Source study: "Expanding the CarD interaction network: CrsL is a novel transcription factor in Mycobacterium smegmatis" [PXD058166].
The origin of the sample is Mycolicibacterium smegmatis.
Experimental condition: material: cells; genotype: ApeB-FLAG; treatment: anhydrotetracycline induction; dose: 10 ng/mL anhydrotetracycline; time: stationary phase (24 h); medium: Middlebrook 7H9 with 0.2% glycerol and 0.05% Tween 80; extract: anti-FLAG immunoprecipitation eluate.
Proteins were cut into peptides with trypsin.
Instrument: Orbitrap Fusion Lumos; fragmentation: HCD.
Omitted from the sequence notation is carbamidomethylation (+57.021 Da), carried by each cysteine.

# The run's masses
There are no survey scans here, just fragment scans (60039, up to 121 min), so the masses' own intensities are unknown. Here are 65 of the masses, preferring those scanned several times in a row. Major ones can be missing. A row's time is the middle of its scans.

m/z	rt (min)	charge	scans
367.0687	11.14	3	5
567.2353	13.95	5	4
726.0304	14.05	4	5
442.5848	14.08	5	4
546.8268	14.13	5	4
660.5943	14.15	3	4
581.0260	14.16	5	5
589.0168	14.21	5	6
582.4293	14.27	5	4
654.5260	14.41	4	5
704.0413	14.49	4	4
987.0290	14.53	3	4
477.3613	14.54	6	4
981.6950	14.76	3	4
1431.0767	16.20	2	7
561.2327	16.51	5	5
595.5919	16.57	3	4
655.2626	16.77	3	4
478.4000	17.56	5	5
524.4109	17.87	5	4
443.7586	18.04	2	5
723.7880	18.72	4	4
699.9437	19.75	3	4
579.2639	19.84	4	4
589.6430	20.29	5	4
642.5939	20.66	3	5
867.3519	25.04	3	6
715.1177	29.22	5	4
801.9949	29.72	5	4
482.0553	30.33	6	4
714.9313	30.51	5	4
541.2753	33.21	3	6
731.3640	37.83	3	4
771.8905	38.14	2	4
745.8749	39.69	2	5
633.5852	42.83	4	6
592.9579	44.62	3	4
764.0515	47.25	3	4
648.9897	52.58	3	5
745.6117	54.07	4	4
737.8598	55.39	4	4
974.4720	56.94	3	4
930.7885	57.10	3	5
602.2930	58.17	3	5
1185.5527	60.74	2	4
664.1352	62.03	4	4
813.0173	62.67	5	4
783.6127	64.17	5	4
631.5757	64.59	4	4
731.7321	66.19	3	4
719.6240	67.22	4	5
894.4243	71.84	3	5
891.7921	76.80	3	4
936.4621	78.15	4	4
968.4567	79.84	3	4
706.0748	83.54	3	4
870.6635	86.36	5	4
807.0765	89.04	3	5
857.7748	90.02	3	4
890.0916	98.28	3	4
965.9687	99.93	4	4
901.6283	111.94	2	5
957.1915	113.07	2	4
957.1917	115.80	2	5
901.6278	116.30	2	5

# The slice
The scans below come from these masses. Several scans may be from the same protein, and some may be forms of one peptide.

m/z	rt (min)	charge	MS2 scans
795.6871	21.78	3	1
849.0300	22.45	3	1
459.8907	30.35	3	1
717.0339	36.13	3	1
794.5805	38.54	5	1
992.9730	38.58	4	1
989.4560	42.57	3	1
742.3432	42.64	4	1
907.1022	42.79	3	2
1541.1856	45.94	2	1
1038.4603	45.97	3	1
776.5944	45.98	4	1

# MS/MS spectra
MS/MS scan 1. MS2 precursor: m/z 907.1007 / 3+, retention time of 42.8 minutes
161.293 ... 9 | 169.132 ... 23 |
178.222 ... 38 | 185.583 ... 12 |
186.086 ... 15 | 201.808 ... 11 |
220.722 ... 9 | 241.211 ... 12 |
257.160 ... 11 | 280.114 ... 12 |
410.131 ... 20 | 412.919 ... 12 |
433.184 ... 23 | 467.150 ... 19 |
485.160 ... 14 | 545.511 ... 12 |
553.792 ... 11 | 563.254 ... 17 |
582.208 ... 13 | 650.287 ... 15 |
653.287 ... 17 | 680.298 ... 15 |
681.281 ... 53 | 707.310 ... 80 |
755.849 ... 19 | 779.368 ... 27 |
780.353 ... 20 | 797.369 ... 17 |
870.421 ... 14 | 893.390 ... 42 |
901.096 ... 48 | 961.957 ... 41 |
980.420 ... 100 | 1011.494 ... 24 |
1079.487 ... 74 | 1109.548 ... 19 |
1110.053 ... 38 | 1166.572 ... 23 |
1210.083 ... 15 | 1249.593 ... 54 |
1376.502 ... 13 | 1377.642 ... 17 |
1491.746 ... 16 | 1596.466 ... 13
Possible sequences:
1. QGDSGGPVVCSGKLQGIVSWGSGCAQK [0.99]
Source protein: Serine protease 1 (PRSS1, P00760, Bos taurus), a common contaminant
Fragment ions: b2 186.086, y2-H2O 257.160, internal CSGK 433.184, b6-NH3 485.160, y5 563.254, b7-NH3 582.208, y6 650.287, b8-H2O 680.298, b8-NH3 681.281, y7 707.310, b16-NH3++ 755.849, b9-H2O 779.368, b9-NH3 780.353, b9 797.369, y8 893.390, precursor-H2O+++ 901.096, y18++ 961.957, y9 980.420, y19++ 1011.494, y10 1079.487, y21++ 1109.548, y21++ 13C 1110.053, y23++ 1166.572, y24++ 1210.083, y12 1249.593, y13 1377.642

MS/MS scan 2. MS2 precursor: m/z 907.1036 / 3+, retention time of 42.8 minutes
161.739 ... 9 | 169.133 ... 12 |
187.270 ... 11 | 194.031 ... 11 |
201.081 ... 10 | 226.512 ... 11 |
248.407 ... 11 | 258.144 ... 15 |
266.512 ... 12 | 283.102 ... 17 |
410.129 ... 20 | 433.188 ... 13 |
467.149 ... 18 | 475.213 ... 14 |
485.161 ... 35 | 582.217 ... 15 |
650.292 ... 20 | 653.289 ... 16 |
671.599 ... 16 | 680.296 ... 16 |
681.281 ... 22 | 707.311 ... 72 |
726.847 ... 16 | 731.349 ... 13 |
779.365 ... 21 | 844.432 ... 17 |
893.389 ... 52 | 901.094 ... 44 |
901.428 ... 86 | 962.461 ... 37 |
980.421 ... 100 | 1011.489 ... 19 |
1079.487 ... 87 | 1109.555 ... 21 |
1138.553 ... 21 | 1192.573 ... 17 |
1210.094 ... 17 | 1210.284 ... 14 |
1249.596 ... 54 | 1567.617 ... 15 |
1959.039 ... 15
The same precursor as scan 1 and at about the same time. Shared peaks include that scan's y7, y8, y9, y10, y12, y19++, y21++ and y24++.
Possible sequences:
1. QGDSGGPVVCSGKLQGIVSWGSGCAQK [0.90]
Source protein: Serine protease 1 (PRSS1, P00760, Bos taurus), a common contaminant
Fragment ions: y2-NH3 258.144, b3-H2O 283.102, b6-NH3 485.161, b7-NH3 582.217, y6 650.292, b8-H2O 680.296, b8-NH3 681.281, y7 707.311, b15-H2O++ 726.847, b9-H2O 779.365, y8 893.389, precursor-H2O+++ 901.094, precursor-NH3+++ 901.428, y9 980.421, y19++ 1011.489, y10 1079.487, y21++ 1109.555, y11 1192.573, y24++ 1210.094, y12 1249.596

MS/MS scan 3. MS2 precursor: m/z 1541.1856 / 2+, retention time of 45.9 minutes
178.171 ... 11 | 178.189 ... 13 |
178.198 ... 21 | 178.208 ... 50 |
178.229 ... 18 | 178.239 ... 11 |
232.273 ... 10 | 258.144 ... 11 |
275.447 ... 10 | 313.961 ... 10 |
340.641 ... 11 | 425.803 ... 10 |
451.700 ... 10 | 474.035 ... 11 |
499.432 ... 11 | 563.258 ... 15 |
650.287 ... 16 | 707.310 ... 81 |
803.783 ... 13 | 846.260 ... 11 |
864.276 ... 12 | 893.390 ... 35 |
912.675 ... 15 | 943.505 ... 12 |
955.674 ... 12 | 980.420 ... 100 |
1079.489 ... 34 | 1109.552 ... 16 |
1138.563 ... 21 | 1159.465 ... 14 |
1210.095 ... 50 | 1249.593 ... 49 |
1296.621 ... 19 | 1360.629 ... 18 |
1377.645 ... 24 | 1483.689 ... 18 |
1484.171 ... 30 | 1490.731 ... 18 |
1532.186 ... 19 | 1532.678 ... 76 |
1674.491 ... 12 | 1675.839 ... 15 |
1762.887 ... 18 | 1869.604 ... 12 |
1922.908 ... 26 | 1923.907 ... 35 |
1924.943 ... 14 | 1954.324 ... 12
Against scan 2, the neutral mass is about 362.07 Da heavier. Recurring here: scan 2's y6, y7, y8, y9, y10, y12, y21++ and y24++.
Possible sequences:
1. DSCQGDSGGPVVCSGKLQGIVSWGSGCAQK [0.90]
Source protein: Serine protease 1 (PRSS1, P00760, Bos taurus), a common contaminant
Fragment ions: y2-NH3 258.144, y5 563.258, y6 650.287, y7 707.310, b9-H2O 846.260, b9 864.276, y8 893.390, y9 980.420, y10 1079.489, y21++ 1109.552, b12 1159.465, y24++ 1210.095, y12 1249.593, y13-NH3 1360.629, y13 1377.645, y29++ 1483.689, y14 1490.731, precursor-H2O++ 1532.186, precursor-NH3++ 1532.678, y16 1675.839, y17 1762.887, y18 1922.908, y18 13C 1923.907

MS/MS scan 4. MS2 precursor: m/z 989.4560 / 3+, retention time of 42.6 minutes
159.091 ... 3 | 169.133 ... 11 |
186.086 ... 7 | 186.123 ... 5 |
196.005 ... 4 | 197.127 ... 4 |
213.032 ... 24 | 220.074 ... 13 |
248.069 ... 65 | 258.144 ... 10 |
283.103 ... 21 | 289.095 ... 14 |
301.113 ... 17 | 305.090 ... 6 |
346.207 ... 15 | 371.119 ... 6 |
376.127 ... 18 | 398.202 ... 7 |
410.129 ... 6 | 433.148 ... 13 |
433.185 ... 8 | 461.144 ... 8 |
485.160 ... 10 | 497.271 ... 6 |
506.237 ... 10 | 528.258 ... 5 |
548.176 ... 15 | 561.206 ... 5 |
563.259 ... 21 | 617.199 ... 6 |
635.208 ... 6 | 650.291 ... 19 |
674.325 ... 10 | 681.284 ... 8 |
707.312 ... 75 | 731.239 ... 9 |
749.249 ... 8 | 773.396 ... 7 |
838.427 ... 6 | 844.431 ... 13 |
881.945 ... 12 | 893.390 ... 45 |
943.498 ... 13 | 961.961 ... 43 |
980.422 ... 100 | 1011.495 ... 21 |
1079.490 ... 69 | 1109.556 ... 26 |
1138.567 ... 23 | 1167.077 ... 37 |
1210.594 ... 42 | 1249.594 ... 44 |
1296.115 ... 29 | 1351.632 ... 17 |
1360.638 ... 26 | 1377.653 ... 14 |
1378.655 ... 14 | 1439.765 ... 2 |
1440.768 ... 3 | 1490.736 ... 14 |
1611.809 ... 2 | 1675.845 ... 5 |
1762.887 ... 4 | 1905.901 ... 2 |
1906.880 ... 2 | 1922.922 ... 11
Compared with scan 3, this peptide measures about 115.01 Da lighter. Shared peaks include scan 3's y10, y12, y13, y14, y16, y17, y18 and y21++. Moved by the same mass: scan 3's b9 to 749.249 (b8 here).
Possible sequences:
1. SCQGDSGGPVVCSGKLQGIVSWGSGCAQK [0.99]
Source protein: Serine protease 1 (PRSS1, P00760, Bos taurus), a common contaminant
Fragment ions: W immonium 159.091, internal PV-CO 169.133, internal QG 186.086, internal GK 186.123, internal PV 197.127, a2 220.074, b2 248.069, y2-NH3 258.144, internal CQ 289.095, internal QGD 301.113, internal CSG 305.090, y3 346.207, b3 376.127, b4 433.148, internal CSGK 433.185, internal CQGD 461.144, y4 506.237, b5 548.176, y5 563.259, b6-H2O 617.199, b6 635.208, y6 650.291, y7 707.312, b8-H2O 731.239, b8 749.249, y16++ 838.427, y17++ 881.945, y8 893.390, y18++ 961.961, y9 980.422, y19++ 1011.495, y10 1079.490, y21++ 1109.556, y12 1249.594, y26++ 1296.115, y27-NH3++ 1351.632, y13-NH3 1360.638, y13 1377.653, y13 13C 1378.655, y14 1490.736, y16 1675.845, y17 1762.887, y18-NH3 1905.901, y18 1922.922

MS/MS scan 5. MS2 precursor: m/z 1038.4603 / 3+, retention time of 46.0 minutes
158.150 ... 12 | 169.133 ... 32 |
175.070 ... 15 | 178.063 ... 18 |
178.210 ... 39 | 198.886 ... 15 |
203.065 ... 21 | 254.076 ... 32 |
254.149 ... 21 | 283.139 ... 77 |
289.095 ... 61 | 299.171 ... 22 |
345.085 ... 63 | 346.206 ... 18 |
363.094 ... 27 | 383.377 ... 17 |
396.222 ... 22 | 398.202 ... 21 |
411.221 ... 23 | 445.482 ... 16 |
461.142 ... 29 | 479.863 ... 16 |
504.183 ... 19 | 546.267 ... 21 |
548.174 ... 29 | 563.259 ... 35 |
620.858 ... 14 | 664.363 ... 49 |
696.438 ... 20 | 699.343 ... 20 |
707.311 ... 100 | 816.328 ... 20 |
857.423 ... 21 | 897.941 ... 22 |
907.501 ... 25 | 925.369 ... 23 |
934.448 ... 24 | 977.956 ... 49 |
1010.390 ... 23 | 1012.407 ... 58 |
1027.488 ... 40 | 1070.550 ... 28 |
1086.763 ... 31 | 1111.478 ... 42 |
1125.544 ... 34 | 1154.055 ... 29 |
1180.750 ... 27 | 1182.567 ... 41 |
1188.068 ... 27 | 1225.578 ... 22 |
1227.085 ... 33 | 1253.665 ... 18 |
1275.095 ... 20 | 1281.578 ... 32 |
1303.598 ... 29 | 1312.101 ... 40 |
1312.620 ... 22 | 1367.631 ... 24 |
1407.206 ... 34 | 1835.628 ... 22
Relative to scan 3, this peptide measures about 32.00 Da heavier. Recurring here: scan 3's y5 and y7. Moved by the same mass, divided by the ion's charge: scan 3's y9 to 1012.407, y10 to 1111.478, y12 to 1281.578, y21++ to 1125.544.
Possible sequences:
1. DSCQGDSGGPVVCSGKLQGIVSW[Dioxidation]GSGCAQK [0.90]
Source protein: Serine protease 1 (PRSS1, P00760, Bos taurus), a common contaminant
Fragment ions: a2 175.070, b2 203.065, internal GPV 254.149, internal CQ 289.095, internal LQG 299.171, b3-H2O 345.085, y3 346.206, b3 363.094, internal CQGD 461.142, b5 548.174, y5 563.259, y7 707.311, y17++ 897.941, y8 925.369, y18++ 977.956, y9 1012.407, y19++ 1027.488, y10 1111.478, y21++ 1125.544, y22++ 1154.055, y23++ 1182.567, y25-NH3++ 1275.095, y12 1281.578, y26-NH3++ 1303.598, y26++ 1312.101, y27-NH3++ 1367.631

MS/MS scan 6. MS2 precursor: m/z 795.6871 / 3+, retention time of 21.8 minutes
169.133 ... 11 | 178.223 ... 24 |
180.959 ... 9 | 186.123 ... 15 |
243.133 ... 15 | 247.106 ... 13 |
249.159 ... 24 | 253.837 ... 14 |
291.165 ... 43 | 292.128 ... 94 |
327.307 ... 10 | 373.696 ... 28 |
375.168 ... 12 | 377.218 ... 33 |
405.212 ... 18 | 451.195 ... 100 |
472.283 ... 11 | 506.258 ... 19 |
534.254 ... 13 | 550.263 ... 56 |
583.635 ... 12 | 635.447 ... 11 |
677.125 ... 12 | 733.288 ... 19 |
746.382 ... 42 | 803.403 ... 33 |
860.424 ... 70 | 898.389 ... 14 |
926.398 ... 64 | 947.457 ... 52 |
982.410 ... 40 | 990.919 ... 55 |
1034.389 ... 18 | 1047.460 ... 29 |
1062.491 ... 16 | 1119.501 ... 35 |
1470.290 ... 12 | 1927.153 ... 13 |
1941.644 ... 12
Possible sequences:
1. AGYLEGGKDSCQGDSGGPVVCSGK [0.99]
Source protein: Serine protease 1 (PRSS1, P00760, Bos taurus), a common contaminant
Fragment ions: y2-H2O 186.123, internal LE 243.133, y3 291.165, b3 292.128, y7++ 373.696, a4 377.218, b4 405.212, y4 451.195, a5 506.258, b5 534.254, y5 550.263, y7 746.382, y8 803.403, y9 860.424, y19++ 926.398, y10 947.457, y20-NH3++ 982.410, y20++ 990.919, y21++ 1047.460, y11 1062.491, y12 1119.501

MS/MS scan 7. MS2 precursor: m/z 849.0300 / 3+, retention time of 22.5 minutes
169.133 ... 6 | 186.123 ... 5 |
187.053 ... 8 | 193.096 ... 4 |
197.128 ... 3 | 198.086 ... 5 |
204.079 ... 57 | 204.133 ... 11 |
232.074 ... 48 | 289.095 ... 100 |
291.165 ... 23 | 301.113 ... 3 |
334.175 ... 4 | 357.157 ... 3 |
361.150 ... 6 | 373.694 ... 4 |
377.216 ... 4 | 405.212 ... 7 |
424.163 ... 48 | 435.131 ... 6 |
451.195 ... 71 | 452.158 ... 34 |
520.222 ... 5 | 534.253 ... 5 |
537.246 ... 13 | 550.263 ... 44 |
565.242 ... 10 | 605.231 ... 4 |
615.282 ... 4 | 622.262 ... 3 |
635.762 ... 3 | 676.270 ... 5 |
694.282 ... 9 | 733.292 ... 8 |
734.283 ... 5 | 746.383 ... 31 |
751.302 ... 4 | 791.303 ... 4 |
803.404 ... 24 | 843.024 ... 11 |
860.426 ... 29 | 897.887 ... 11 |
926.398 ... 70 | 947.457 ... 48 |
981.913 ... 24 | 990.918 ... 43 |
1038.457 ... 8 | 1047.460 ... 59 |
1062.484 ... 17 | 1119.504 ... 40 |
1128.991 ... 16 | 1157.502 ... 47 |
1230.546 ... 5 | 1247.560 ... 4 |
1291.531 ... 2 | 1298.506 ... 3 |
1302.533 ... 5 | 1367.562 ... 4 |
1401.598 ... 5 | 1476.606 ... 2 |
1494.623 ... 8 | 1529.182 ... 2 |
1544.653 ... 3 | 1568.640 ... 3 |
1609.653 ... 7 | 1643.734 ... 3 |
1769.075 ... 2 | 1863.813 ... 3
Relative to scan 6, the neutral mass is about 160.03 Da heavier. Recurring here: scan 6's y8, y9, y10, y11, y12, y19++, y20++ and y21++. Shifted by that mass: that scan's b3 to 452.158 (b4 here), b4 to 565.242 (b5 here), b5 to 694.282 (b6 here).
Possible sequences:
1. CAGYLEGGKDSCQGDSGGPVVCSGK [0.99]
Source protein: Serine protease 1 (PRSS1, P00760, Bos taurus), a common contaminant
Fragment ions: internal PV-CO 169.133, y2-H2O 186.123, internal PV 197.128, a2 204.079, y2 204.133, b2 232.074, b3 289.095, y3 291.165, internal QGD 301.113, internal GYL 334.175, y7++ 373.694, internal AGYL 405.212, a4 424.163, y4 451.195, b4 452.158, a5 537.246, y5 550.263, b5 565.242, y13-H2O++ 615.282, b6-H2O 676.270, b6 694.282, b7-H2O 733.292, y7 746.383, b7 751.302, b15-NH3++ 791.303, y8 803.404, precursor-H2O+++ 843.024, y9 860.426, y18++ 897.887, y19++ 926.398, y10 947.457, y20-H2O++ 981.913, y20++ 990.918, y21-H2O++ 1038.457, y21++ 1047.460, y11 1062.484, y12 1119.504, y22++ 1128.991, y23++ 1157.502, y13-NH3 1230.546, y13 1247.560, b12 1298.506, y15-H2O 1476.606, y15 1494.623, y16 1609.653

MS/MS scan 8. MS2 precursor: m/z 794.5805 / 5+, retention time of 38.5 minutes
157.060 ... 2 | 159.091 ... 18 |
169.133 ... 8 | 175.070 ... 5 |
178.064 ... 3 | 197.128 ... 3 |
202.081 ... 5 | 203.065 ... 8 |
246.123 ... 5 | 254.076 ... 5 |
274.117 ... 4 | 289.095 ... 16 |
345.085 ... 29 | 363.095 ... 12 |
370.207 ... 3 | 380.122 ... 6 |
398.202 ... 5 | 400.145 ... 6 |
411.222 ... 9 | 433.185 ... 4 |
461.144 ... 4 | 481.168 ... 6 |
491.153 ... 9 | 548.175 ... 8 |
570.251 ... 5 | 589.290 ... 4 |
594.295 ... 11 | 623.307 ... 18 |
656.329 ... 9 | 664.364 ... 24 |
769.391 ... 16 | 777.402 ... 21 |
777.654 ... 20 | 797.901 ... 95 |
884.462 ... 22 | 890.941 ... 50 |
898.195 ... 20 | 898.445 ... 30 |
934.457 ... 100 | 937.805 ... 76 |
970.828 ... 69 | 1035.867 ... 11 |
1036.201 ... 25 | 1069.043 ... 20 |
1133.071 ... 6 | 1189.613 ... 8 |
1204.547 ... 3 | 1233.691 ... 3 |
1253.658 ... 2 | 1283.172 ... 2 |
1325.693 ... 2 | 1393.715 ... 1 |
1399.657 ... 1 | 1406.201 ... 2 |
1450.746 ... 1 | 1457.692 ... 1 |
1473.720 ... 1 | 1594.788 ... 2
Relative to scan 5, this peptide measures about 855.51 Da heavier. Recurring here: that scan's b2, b3 and b5. Shifted by that mass, divided by the ion's charge: scan 5's y17++ to 1325.693 (y25++ here).
Possible sequences:
1. DSCQGDSGGPVVCSGKLQGIVSWGSGCAQKNKPGVYTK [0.99]
Source protein: Serine protease 1 (PRSS1, P00760, Bos taurus), a common contaminant
Fragment ions: W immonium 159.091, internal PV-CO 169.133, a2 175.070, internal PV 197.128, internal SGG 202.081, b2 203.065, internal SW-CO 246.123, internal SW 274.117, internal CQ 289.095, b3-H2O 345.085, b3 363.095, y3 411.222, internal CSGK 433.185, internal CQGD 461.144, b4 491.153, b5 548.175, y16+++ 594.295, y17+++ 623.307, y18+++ 656.329, y6 664.364, y14++ 769.391, y15++ 797.901, y16++ 890.941, y17++ 934.457, y29+++ 1035.867, y29+++ 13C 1036.201, y20++ 1069.043, y21++ 1133.071, y22++ 1189.613, y11 1233.691, y23++ 1253.658, y25++ 1325.693, y12 1393.715, y13 1450.746, y15 1594.788

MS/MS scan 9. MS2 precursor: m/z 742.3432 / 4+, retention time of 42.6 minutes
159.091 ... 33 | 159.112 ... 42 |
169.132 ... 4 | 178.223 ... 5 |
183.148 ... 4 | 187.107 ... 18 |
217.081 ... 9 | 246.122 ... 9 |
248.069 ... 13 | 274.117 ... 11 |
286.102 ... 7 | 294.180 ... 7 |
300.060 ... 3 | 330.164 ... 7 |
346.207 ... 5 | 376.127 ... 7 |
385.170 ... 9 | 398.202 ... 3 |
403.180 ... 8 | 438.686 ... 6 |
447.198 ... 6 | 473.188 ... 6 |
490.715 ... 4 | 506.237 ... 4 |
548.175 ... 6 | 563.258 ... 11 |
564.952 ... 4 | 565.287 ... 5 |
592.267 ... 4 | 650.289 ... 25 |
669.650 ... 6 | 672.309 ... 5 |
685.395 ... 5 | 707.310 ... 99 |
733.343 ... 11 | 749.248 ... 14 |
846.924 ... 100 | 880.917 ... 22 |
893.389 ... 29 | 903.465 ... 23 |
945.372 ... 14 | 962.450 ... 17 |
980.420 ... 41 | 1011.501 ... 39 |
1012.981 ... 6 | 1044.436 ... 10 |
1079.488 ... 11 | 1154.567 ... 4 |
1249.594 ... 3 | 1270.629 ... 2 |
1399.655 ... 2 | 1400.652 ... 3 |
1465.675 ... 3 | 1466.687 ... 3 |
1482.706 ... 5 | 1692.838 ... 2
Same neutral mass as scan 4, at another charge and at about the same time. Recurring here: scan 4's y5, y6, y7, y8, y9, y10, y12 and y19++.
Possible sequences:
1. SCQGDSGGPVVCSGKLQGIVSWGSGCAQK [0.99]
Source protein: Serine protease 1 (PRSS1, P00760, Bos taurus), a common contaminant
Fragment ions: W immonium 159.091, internal VS-CO 159.112, internal VS 187.107, internal SW-CO 246.122, b2 248.069, internal SW 274.117, y3 346.207, b3 376.127, y8-NH3++ 438.686, y8++ 447.198, y9++ 490.715, y4 506.237, b5 548.175, y5 563.258, y6 650.289, y7 707.310, b8 749.248, y8 893.389, b10 945.372, y9 980.420, y19++ 1011.501, b11 1044.436, y10 1079.488, y12 1249.594

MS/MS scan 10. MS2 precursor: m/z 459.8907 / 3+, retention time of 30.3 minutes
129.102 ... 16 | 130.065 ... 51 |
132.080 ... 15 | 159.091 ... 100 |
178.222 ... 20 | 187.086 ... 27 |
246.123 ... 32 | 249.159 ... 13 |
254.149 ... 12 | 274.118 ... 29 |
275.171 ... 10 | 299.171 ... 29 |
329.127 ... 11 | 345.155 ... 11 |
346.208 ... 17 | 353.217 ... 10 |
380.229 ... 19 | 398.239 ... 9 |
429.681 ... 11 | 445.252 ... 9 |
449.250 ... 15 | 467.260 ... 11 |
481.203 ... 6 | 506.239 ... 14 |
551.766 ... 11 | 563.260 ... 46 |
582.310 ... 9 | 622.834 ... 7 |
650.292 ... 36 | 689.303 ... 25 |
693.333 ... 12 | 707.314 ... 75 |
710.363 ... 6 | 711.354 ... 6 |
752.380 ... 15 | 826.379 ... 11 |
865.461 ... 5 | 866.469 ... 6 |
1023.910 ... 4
Compared with scan 1, this peptide measures about 1341.63 Da lighter. Shared peaks include that scan's y5, y6 and y7.
Possible sequences:
1. QGIVSWGSGCAQK [0.99]
Source protein: Serine protease 1 (PRSS1, P00760, Bos taurus), a common contaminant
Fragment ions: y1-H2O 129.102, W immonium 159.091, internal SW-CO 246.123, internal SW 274.118, y2 275.171, b3 299.171, y7-H2O++ 345.155, y3 346.208, b4-H2O 380.229, b4 398.239, b5-H2O 467.260, y4 506.239, y5 563.260, y6 650.292, y7-H2O 689.303, y7 707.314, b7-H2O 710.363

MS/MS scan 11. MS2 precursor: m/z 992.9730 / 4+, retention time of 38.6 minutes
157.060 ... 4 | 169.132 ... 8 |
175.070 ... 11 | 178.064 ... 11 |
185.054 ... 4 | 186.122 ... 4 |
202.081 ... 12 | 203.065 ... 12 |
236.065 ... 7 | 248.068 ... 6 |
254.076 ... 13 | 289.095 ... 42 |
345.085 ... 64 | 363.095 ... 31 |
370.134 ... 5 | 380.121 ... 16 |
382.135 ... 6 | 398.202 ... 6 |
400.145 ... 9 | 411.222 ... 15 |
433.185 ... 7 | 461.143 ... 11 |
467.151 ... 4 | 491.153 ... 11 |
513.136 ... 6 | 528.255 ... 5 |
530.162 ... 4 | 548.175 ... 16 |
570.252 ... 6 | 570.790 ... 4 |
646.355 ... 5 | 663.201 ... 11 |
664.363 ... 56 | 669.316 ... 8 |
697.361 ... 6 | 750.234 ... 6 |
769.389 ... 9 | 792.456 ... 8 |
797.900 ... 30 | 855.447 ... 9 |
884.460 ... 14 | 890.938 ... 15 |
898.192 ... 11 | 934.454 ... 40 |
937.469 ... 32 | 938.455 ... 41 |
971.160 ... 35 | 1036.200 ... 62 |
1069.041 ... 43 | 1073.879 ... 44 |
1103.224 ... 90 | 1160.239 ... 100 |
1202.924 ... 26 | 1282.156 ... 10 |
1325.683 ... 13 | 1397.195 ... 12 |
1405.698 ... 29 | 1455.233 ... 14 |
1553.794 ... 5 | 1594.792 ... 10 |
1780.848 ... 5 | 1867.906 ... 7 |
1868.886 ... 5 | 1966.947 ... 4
The same neutral mass as scan 8, in a different charge state and at about the same time. The peaks in common include scan 8's y6, y14++, y15, y15++, y16++, y17++, y20++ and y25++.
Possible sequences:
1. DSCQGDSGGPVVCSGKLQGIVSWGSGCAQKNKPGVYTK [0.99]
Source protein: Serine protease 1 (PRSS1, P00760, Bos taurus), a common contaminant
Fragment ions: a2 175.070, b2-H2O 185.054, internal GK 186.122, internal SGG 202.081, b2 203.065, internal SC 248.068, internal CQ 289.095, b3-H2O 345.085, b3 363.095, y3 411.222, internal CSGK 433.185, internal CQGD 461.143, b4 491.153, b5-H2O 530.162, b5 548.175, y6-H2O 646.355, b6 663.201, y6 664.363, y12++ 697.361, b7 750.234, y14++ 769.389, y7 792.456, y15++ 797.900, y16++ 890.938, y17++ 934.454, y26+++ 937.469, y20++ 1069.041, y31+++ 1073.879, y34+++ 1160.239, y35+++ 1202.924, y25++ 1325.683, y26-NH3++ 1397.195, y26++ 1405.698, y27++ 1455.233, y15 1594.792, y17 1867.906

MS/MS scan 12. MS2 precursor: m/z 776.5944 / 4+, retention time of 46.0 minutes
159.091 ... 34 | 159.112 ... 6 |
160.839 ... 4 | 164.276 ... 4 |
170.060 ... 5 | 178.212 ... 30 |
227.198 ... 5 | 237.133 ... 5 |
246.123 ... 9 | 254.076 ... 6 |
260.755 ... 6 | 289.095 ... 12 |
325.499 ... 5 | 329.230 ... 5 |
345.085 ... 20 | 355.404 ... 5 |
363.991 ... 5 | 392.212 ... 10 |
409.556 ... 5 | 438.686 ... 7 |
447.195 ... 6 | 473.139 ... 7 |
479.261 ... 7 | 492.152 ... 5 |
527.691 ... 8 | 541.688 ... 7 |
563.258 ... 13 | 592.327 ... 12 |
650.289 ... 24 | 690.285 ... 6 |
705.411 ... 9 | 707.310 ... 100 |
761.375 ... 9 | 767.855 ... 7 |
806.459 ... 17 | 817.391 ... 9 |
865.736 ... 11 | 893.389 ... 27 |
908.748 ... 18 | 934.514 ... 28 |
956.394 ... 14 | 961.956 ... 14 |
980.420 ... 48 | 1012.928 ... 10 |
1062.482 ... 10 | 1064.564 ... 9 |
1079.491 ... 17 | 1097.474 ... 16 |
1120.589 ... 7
Possible sequences:
1. DSCQGDSGGPVVCSGKLQGIVSWGSGCAQK, carrying a sodium ion in place of a proton (+21.982 Da) at an undetermined site [0.40]
Source protein: Serine protease 1 (PRSS1, P00760, Bos taurus), a common contaminant, if the peptide is right
Fragment ions: W immonium 159.091, internal CQ 289.095, y8-NH3++ 438.686, y8++ 447.195, y5 563.258, y6 650.289, y7-NH3 690.285, y7 707.310, y8 893.389, b19++ 956.394, y18++ 961.956, y9 980.420, b20++ 1012.928, b21++ 1062.482, y10 1079.491, b22-NH3++ 1097.474

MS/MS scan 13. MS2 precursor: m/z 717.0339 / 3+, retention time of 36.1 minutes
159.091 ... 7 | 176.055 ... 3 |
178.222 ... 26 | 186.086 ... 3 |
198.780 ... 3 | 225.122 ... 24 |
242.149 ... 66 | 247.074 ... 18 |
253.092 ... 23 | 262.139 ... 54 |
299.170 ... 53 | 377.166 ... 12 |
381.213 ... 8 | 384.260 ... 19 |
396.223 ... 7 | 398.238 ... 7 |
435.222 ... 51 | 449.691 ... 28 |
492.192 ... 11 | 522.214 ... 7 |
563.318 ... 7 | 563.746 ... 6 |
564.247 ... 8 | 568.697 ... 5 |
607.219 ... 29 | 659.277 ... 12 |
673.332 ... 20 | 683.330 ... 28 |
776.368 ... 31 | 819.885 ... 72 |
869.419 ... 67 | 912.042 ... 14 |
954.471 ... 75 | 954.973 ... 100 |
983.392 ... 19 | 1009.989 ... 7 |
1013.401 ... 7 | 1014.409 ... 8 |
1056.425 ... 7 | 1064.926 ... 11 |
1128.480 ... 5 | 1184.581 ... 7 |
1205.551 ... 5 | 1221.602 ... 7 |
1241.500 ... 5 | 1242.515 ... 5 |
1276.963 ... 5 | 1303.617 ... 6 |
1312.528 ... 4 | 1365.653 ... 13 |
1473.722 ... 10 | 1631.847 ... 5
Possible sequences:
1. LQGIVSWGSGCAQKNKPGVY [0.90]
Source protein: Serine protease 1 (PRSS1, P00760, Bos taurus), a common contaminant
Fragment ions: W immonium 159.091, internal QG 186.086, b2-NH3 225.122, b2 242.149, b3 299.170, internal QGIV 398.238, y4 435.222, y5 563.318, y13++ 683.330, y14++ 776.368, y15++ 819.885, y16++ 869.419, y18++ 954.471, y18++ 13C 954.973, y19-NH3++ 1009.989, y11 1221.602, y13 1365.653

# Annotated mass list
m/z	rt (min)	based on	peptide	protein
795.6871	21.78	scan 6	AGYLEGGKDSCQGDSGGPVVCSGK	PRSS1 of Bos taurus, a contaminant
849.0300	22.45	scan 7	CAGYLEGGKDSCQGDSGGPVVCSGK	PRSS1 of Bos taurus, a contaminant
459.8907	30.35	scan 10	QGIVSWGSGCAQK	PRSS1 of Bos taurus, a contaminant
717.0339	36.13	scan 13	LQGIVSWGSGCAQKNKPGVY	PRSS1 of Bos taurus, a contaminant
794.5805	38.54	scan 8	DSCQGDSGGPVVCSGKLQGIVSWGSGCAQKNKPGVYTK	PRSS1 of Bos taurus, a contaminant
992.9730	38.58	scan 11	DSCQGDSGGPVVCSGKLQGIVSWGSGCAQKNKPGVYTK	PRSS1 of Bos taurus, a contaminant
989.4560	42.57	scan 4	SCQGDSGGPVVCSGKLQGIVSWGSGCAQK	PRSS1 of Bos taurus, a contaminant
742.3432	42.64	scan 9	SCQGDSGGPVVCSGKLQGIVSWGSGCAQK	PRSS1 of Bos taurus, a contaminant
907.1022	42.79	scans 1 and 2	QGDSGGPVVCSGKLQGIVSWGSGCAQK	PRSS1 of Bos taurus, a contaminant
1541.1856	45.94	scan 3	DSCQGDSGGPVVCSGKLQGIVSWGSGCAQK	PRSS1 of Bos taurus, a contaminant
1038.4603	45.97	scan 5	DSCQGDSGGPVVCSGKLQGIVSW[Dioxidation]GSGCAQK	PRSS1 of Bos taurus, a contaminant
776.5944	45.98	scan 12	DSCQGDSGGPVVCSGKLQGIVSWGSGCAQK + a sodium ion in place of a proton (+21.982 Da) (site open) (only a guess)	PRSS1 of Bos taurus, a contaminant, if the peptide is right

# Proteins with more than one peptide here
- Scans 1, 2, 3, 4, 5, 6, 7, 8, 9, 10, 11 and 13: 8 peptides of Serine protease 1 (PRSS1, P00760, Bos taurus), a common contaminant. These scans cover residues 185-231 of its 246 residues. Scan 12 may belong here too.